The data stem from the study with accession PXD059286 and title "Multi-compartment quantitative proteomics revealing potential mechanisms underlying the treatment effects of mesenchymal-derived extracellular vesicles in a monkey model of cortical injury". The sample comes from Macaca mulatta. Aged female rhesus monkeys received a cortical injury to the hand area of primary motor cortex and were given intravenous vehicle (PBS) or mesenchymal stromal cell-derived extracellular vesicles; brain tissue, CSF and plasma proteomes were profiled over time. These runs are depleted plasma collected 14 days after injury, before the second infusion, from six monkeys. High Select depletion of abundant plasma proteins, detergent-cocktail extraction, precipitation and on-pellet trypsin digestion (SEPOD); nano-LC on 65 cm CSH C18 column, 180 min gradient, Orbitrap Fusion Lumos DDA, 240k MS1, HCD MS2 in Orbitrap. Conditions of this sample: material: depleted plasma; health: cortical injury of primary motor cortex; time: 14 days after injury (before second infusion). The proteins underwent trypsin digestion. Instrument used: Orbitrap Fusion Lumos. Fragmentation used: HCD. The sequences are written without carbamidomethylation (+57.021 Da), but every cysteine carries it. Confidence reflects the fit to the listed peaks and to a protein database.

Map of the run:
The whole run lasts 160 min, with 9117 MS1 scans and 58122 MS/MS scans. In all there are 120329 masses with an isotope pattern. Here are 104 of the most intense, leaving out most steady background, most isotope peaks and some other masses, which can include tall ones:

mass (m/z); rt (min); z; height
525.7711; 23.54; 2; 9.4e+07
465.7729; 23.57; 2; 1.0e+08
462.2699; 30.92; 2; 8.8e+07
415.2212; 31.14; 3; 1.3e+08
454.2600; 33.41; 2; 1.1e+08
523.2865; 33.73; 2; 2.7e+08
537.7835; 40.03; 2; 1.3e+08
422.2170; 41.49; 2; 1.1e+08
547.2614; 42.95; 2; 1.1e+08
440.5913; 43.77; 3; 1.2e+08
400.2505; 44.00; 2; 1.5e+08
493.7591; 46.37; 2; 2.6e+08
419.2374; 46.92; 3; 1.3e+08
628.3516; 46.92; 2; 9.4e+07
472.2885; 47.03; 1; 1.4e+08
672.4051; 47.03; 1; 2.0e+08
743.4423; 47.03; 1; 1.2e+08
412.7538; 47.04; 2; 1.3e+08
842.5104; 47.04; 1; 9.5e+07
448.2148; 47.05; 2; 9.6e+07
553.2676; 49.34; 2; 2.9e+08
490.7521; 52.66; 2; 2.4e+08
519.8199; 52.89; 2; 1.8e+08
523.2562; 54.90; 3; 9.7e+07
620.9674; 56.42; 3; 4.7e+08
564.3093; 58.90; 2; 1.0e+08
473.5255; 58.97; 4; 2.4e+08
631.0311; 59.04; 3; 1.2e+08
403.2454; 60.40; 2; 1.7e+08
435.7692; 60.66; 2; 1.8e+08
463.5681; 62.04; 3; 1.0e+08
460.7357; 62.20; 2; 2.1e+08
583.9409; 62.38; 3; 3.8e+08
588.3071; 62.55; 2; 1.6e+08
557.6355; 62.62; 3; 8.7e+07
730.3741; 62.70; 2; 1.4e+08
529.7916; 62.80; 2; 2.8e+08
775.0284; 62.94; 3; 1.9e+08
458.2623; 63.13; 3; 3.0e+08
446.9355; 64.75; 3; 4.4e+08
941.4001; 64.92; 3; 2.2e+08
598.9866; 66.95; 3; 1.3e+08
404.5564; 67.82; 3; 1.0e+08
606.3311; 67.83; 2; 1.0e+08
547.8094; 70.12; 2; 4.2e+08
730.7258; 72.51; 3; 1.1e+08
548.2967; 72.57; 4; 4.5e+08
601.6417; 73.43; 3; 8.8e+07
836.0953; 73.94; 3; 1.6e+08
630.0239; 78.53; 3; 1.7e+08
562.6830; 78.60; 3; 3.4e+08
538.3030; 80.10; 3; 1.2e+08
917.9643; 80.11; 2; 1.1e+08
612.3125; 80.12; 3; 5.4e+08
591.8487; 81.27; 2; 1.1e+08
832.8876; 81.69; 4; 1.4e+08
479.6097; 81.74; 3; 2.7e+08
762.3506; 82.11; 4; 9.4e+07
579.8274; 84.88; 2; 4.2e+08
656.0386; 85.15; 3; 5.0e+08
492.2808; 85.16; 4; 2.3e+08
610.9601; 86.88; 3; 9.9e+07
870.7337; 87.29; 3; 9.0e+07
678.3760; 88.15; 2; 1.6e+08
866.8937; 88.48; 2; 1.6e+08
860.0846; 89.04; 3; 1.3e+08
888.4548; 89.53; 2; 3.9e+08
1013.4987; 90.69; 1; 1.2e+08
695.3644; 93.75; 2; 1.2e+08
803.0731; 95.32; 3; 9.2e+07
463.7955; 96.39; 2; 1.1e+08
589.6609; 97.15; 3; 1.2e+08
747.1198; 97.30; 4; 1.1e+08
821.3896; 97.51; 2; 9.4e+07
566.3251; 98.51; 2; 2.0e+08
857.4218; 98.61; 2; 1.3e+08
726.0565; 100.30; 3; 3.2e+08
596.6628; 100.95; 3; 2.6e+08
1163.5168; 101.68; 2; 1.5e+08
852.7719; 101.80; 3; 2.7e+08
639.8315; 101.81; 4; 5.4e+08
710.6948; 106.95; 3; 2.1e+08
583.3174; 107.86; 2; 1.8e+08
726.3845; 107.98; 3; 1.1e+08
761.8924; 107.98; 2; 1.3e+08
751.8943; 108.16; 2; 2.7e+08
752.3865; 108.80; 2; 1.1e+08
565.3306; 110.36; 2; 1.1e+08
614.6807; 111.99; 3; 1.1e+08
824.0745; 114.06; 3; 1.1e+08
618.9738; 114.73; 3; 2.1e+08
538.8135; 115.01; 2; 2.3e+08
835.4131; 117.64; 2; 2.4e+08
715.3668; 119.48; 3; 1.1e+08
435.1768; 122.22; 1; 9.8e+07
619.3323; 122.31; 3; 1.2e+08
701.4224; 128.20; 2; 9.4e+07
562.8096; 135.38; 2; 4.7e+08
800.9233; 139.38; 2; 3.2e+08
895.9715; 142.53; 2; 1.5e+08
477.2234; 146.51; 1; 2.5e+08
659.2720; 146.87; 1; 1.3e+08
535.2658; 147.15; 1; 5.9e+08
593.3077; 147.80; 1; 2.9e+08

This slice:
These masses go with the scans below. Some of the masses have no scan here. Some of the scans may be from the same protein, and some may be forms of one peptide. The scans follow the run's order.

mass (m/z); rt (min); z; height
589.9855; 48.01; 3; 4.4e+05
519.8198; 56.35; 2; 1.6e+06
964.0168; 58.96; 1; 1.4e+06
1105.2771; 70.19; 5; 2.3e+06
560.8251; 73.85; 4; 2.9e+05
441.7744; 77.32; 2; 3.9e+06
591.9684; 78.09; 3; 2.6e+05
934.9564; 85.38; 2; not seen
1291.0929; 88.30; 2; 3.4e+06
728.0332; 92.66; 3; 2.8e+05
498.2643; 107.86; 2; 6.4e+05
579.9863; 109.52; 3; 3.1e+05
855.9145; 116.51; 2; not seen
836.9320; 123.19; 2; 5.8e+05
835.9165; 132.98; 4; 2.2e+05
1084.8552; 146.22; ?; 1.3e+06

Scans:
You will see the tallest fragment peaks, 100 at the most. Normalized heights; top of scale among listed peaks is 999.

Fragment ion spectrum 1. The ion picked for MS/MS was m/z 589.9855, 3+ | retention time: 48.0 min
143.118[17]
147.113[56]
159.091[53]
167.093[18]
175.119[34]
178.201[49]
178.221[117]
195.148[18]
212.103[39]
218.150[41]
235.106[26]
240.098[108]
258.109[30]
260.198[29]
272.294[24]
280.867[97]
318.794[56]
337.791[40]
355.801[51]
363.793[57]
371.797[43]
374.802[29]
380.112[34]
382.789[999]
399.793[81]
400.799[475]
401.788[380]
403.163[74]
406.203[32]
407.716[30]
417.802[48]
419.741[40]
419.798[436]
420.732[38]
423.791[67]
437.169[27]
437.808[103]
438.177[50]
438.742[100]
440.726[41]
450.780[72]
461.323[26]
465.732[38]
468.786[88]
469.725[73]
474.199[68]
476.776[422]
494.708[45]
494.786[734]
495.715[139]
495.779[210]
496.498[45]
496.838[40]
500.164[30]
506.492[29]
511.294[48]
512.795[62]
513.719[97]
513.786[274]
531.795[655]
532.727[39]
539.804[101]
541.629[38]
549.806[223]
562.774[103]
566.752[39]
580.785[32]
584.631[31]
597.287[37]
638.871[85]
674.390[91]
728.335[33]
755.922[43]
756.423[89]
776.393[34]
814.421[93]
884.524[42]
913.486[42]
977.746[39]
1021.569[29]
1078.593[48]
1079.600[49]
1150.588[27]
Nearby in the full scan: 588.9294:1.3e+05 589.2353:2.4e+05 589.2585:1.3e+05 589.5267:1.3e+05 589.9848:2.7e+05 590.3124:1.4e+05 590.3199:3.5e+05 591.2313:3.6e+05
Peak labels: 240.10: b2-H2O, 539.80: y10²⁺, 674.39: y13²⁺, 638.87: y12²⁺, 403.16: b3-H2O, 474.20: b4-H2O, 147.11: y1, 1079.60: y10 M+1, 1078.59: y10, 511.29: y9²⁺, 755.92: y14²⁺, 884.52: y8, 258.11: b2, 1021.57: y9, 260.20: y2
What it could be:
1. EQYAVVGHSSHIVTLK (confidence 90%)
From: Attractin (ATRN, F6X837)

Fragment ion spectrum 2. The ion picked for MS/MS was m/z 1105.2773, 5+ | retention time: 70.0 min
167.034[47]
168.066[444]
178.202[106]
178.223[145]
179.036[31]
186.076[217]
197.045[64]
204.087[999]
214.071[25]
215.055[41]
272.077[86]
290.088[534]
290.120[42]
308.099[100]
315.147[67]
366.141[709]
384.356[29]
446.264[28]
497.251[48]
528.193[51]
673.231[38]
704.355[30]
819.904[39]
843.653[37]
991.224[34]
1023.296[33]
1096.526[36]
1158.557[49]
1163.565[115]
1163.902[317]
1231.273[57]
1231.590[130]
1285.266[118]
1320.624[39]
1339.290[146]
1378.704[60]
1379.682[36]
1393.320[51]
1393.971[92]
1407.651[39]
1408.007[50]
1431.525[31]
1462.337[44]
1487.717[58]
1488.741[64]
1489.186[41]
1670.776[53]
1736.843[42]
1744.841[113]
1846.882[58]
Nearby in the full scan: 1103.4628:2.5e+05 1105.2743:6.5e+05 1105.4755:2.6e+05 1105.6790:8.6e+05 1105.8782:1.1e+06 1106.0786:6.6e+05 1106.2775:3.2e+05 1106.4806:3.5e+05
Peak labels: none
What it could be: no reliable match

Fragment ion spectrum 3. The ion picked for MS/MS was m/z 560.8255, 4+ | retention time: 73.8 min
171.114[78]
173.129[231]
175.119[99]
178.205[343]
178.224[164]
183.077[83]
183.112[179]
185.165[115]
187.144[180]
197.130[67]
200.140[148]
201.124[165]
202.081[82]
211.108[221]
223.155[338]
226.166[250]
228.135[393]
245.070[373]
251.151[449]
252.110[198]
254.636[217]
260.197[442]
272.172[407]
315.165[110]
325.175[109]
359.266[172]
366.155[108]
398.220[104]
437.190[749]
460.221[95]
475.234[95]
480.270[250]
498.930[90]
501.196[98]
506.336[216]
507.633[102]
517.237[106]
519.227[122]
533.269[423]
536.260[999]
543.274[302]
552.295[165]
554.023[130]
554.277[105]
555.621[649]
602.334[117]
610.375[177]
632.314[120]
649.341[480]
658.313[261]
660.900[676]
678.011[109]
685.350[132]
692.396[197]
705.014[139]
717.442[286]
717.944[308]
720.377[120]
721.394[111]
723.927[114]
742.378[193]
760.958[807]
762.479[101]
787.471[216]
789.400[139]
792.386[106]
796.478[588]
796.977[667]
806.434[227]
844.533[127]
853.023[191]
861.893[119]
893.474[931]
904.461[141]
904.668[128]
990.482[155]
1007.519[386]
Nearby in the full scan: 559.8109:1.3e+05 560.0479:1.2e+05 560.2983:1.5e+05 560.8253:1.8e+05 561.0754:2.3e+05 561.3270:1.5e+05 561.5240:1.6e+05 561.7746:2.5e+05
Peak labels: 536.26: b5, 760.96: y13²⁺, 437.19: b4, 660.90: y11²⁺, 796.98: y14²⁺ M+1, 796.48: y14²⁺, 649.34: b6, 260.20: y2, 717.94: y12²⁺ M+1, 717.44: y12²⁺, 787.47: y14-H2O²⁺, 506.34: y4, 252.11: b2, 853.02: y15²⁺, 610.38: y10²⁺, 359.27: y3, 789.40: b8-H2O, 844.53: y7-H2O, 519.23: b5-NH3, 720.38: b7, 632.31: b6-NH3, 325.18: b6²⁺, 366.16: b3
What it could be:
1. NHNAVLASLTTQKKVEFVLK (confidence 99%)
From: Attractin (ATRN, F6X837)

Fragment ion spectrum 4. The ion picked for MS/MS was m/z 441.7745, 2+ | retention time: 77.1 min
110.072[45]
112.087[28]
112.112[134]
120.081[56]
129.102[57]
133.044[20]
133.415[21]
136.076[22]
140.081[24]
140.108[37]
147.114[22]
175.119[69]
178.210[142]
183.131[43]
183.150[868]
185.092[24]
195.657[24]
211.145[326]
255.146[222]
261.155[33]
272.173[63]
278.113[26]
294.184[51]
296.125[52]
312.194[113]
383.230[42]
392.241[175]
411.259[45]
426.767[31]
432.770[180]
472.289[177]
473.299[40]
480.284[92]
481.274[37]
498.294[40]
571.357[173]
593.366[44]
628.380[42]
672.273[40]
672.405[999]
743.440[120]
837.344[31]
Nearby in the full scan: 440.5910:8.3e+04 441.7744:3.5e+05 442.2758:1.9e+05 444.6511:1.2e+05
Peak labels: none
What it could be: no confident match

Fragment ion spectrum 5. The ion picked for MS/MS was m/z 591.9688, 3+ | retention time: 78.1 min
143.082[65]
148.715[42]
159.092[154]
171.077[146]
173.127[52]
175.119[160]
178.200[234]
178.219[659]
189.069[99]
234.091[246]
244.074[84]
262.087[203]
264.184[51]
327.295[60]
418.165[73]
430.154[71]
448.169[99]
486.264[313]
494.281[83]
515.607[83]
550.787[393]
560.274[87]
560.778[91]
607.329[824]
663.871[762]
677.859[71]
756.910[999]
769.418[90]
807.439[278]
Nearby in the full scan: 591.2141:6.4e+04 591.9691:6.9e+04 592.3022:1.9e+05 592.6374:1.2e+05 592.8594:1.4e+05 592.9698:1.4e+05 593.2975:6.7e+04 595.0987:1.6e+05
Peak labels: 756.91: y12²⁺, 607.33: y10²⁺, 663.87: y11²⁺, 550.79: y9²⁺, 486.26: y8²⁺, 807.44: y13²⁺, 234.09: a2, 262.09: b2, 175.12: y1, 159.09: imm W, 448.17: b3, 769.42: y6-NH3, 244.07: b2-H2O, 430.15: b3-H2O
What it could be:
1. CTWLIEGQPNRIMR (confidence 99%)
From: Attractin (ATRN, F6X837)

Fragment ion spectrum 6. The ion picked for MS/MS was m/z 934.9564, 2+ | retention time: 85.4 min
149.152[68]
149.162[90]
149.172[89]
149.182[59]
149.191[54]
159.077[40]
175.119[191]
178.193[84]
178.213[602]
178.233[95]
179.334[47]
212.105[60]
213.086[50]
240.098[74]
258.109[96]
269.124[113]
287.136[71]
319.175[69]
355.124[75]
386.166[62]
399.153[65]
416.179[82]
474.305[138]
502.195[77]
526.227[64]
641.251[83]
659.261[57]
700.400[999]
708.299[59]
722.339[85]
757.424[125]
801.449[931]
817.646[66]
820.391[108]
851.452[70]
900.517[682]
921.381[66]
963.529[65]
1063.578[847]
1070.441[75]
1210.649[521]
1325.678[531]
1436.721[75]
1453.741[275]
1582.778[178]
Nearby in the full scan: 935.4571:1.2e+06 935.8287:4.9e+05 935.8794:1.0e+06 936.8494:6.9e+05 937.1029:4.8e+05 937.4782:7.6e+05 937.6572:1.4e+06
Peak labels: 700.40: y6, 801.45: y7, 1063.58: y9, 900.52: y8, 1325.68: y11, 1210.65: y10, 1453.74: y12, 175.12: y1, 1582.78: y13, 474.31: y4, 269.12: b3-H2O, 258.11: internal-QE, 641.25: b6-H2O, 416.18: b4, 1436.72: y12-NH3, 240.10: internal-QE-H2O, 287.14: b3, 399.15: b4-NH3, 526.23: b5-H2O, 386.17: internal-QEQ, 659.26: b6, 159.08: b2
What it could be:
1. GTQEQDFYVTPETVVR (confidence 99%)
From: Serpin domain-containing protein (EGK_18505, G7MW29)

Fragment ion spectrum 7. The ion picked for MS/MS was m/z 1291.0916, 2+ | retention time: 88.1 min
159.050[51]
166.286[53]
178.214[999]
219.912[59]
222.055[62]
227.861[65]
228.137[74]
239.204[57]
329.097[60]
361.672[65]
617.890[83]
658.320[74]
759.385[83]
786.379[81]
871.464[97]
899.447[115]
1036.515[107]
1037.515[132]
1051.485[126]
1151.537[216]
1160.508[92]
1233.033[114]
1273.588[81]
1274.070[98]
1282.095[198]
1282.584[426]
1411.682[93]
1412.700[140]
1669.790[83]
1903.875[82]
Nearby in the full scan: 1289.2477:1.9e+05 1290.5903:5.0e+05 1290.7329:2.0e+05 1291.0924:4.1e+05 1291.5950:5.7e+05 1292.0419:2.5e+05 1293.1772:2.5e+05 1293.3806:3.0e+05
Peak labels: none
What it could be: unassigned

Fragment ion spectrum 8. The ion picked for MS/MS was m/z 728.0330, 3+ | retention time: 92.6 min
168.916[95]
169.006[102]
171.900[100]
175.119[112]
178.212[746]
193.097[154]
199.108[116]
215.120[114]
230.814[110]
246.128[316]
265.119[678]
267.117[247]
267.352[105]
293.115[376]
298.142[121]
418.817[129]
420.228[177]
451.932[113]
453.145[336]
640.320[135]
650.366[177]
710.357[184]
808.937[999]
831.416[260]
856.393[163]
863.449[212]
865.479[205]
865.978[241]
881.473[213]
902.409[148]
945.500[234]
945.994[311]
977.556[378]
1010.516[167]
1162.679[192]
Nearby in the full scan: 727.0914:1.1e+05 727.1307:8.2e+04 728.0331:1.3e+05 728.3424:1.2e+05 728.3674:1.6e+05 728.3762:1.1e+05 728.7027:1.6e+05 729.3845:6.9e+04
Peak labels: 808.94: y14²⁺, 265.12: a2, 977.56: y8, 293.12: b2, 453.15: b3, 945.99: y16²⁺ M+1, 865.98: y15²⁺ M+1, 945.50: y16²⁺, 865.48: y15²⁺, 1162.68: y10, 420.23: y3, 650.37: y11²⁺, 640.32: internal-PGYHGK
What it could be:
1. YECLPGYHGKPFSIICLK (confidence 90%)
From: Complement C3b/C4b receptor 1 like (F7GSR8)

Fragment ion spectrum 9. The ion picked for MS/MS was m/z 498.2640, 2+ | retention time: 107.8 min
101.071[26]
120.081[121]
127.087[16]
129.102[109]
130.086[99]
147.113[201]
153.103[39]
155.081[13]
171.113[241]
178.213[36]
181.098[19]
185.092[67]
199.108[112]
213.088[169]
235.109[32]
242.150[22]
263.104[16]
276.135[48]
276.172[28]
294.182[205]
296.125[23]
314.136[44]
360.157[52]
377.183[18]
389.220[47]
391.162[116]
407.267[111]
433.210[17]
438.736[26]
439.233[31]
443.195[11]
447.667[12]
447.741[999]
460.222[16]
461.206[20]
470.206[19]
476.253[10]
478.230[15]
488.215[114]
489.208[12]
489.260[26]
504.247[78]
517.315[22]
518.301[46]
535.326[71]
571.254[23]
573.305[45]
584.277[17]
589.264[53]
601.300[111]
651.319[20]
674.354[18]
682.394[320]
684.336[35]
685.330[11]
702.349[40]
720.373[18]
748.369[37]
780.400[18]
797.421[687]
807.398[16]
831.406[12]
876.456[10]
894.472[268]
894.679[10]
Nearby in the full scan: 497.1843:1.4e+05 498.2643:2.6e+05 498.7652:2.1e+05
Peak labels: 294.18: y2, 147.11: y1, 120.08: imm F, 407.27: y3, 129.10: y1-H2O, 130.09: y1-NH3, 535.33: y4, 185.09: b2, 589.26: b5, 389.22: internal-QLF, 518.30: y4-NH3, 702.35: b6, 684.34: b6-H2O, 276.17: y2-H2O, 489.26: precursor-H2O²⁺, 101.07: imm Q, 571.25: b5-H2O, 517.32: y4-H2O, 461.21: b4, 674.35: a6, 433.21: a4, 831.41: b7-H2O, 443.20: b4-H2O
What it could be:
1. SPFEQLFK (confidence 30%)
2. SPEFQFLK (confidence 15%)
3. SPFEQFLK (confidence 10%)
These differ by one swap of neighbours.

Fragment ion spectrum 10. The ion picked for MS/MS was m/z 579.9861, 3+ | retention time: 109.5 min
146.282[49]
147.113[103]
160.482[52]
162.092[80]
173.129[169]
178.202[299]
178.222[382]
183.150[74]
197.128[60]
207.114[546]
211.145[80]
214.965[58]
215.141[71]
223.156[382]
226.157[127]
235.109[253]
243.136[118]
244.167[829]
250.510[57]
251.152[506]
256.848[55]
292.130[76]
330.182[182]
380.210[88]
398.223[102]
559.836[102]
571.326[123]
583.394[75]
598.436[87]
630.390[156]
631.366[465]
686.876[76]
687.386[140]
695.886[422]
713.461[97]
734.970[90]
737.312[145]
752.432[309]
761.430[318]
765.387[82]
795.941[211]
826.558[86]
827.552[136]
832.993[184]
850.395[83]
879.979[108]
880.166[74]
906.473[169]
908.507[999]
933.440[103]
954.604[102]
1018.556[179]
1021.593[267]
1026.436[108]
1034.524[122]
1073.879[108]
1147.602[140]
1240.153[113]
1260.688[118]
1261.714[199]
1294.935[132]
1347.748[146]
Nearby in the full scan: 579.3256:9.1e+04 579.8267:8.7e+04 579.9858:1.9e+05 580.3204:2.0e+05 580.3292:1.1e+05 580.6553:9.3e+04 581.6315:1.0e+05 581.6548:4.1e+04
Peak labels: 244.17: y2, 207.11: a2, 631.37: y11²⁺, 695.89: y12²⁺, 752.43: y13²⁺, 235.11: b2, 795.94: y14²⁺, 1261.71: y11, 330.18: b3-H2O, 687.39: y12-NH3²⁺, 226.16: y2-H2O, 147.11: y1, 954.60: y8, 713.46: y6, 598.44: y5, 826.56: y7, 686.88: y12-H2O²⁺
What it could be:
1. FSIEGSYQLDKILPK (confidence 99%)
From: Serpin domain-containing protein (EGK_18505, G7MW29)

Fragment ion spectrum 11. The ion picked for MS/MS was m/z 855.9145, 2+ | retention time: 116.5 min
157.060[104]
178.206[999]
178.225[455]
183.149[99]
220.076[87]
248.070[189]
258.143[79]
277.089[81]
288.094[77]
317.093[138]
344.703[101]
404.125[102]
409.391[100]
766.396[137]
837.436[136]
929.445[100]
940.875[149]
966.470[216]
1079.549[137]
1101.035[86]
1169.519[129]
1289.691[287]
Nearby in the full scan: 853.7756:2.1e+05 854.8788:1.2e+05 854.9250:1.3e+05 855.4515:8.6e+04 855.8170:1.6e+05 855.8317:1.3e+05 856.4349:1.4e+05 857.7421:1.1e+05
Peak labels: 1289.69: y11, 966.47: y8, 248.07: b2, 317.09: b3-H2O, 1079.55: y9, 766.40: y6, 837.44: y7, 404.13: b4-H2O, 220.08: a2, 258.14: y2-NH3
What it could be:
1. CSSSPLLEACAFLQK (confidence 90%)
From: Lactotransferrin (LTF, F7BYZ5)

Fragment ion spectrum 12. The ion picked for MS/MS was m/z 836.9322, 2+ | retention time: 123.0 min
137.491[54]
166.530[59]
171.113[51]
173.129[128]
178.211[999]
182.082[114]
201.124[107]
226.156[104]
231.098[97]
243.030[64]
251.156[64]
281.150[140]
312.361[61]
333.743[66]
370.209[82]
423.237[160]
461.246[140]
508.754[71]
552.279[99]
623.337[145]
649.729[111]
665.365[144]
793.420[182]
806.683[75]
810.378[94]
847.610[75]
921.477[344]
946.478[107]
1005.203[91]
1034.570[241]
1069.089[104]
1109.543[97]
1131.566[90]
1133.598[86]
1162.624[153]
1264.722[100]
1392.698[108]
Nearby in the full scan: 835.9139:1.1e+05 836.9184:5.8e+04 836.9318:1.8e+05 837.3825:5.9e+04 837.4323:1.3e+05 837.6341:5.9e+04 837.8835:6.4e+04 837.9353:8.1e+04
Peak labels: 921.48: b8, 1034.57: b9, 793.42: b7, 1162.62: b10, 623.34: b11-H2O²⁺, 665.37: b6, 281.15: y2, 461.25: b8²⁺, 182.08: y1, 1392.70: b12, 552.28: b5, 370.21: internal-LQQ
What it could be:
1. HLDSVLQQLQTEVY (confidence 99%)
From: Insulin-like growth factor-binding protein 6 (IGFBP6, H9FTZ5)

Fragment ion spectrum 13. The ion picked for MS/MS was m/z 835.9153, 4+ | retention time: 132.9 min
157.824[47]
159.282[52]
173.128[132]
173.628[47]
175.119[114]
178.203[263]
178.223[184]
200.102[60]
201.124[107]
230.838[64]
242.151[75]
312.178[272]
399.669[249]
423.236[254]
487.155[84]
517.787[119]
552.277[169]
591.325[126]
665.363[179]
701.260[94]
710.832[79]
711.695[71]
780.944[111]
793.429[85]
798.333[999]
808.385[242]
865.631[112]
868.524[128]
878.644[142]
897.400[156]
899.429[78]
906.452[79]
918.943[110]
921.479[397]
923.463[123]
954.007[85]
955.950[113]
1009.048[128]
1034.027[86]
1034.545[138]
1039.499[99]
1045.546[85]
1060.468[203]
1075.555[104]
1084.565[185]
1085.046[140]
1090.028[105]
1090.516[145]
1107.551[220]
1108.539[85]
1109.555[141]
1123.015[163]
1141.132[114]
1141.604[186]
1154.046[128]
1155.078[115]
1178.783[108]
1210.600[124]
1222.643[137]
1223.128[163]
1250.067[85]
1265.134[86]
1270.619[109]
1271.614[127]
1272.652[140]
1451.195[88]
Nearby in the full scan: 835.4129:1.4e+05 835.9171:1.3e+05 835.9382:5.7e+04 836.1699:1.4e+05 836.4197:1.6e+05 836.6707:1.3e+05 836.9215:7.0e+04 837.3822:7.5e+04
Compared with scan 12, the neutral mass is about 1667.78 Da heavier. Shared peaks include scan 12's b5, b6, b7 and b8.
Peak labels: 798.33: y6, 921.48: b8, 312.18: y2, 399.67: y6²⁺, 1060.47: y8, 1084.57: b19²⁺, 665.36: b6, 552.28: b5, 897.40: y7, 1034.55: b9, 1222.64: b21²⁺, 1154.05: y19²⁺, 1210.60: y20²⁺, 517.79: b9²⁺, 175.12: y1, 1090.03: y18²⁺, 1075.56: b19-H2O²⁺, 1039.50: y17²⁺, 1034.03: b18²⁺, 793.43: b7, 242.15: internal-LQ, 200.10: internal-AQ
What it could be:
1. HLDSVLQQLQTEVYRGAQTLYVPNCDHR (confidence 99%)
From: Insulin-like growth factor-binding protein 6 (IGFBP6, H9FTZ5)

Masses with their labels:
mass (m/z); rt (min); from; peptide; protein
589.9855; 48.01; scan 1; EQYAVVGHSSHIVTLK; ATRN
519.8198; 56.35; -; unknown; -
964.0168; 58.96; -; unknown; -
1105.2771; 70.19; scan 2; unknown; -
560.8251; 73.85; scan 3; NHNAVLASLTTQKKVEFVLK; ATRN
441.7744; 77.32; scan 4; unknown; -
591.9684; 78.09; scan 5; CTWLIEGQPNRIMR; ATRN
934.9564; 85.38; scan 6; GTQEQDFYVTPETVVR; Serpin domain-containing protein (G7MW29)
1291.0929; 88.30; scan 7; unknown; -
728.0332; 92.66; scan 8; YECLPGYHGKPFSIICLK; Complement C3b/C4b receptor 1 like (F7GSR8)
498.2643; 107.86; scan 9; SPFEQLFK (only a guess); -
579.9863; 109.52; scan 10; FSIEGSYQLDKILPK; Serpin domain-containing protein (G7MW29)
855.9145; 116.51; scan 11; CSSSPLLEACAFLQK; LTF
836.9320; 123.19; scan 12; HLDSVLQQLQTEVY; IGFBP6
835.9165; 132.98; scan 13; HLDSVLQQLQTEVYRGAQTLYVPNCDHR; IGFBP6
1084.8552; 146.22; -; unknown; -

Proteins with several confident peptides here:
- Scans 1, 3 and 5: 3 peptides of Attractin (ATRN, F6X837). These scans cover residues 159-172, 441-456 and 819-838 of its 1430 residues.
- Scans 6 and 10: 2 peptides of Serpin domain-containing protein (EGK_18505, G7MW29). These scans cover residues 217-232 and 306-320 of its 407 residues.
- Scans 12 and 13: 2 peptides of Insulin-like growth factor-binding protein 6 (IGFBP6, H9FTZ5). These scans cover residues 165-192 of its 239 residues.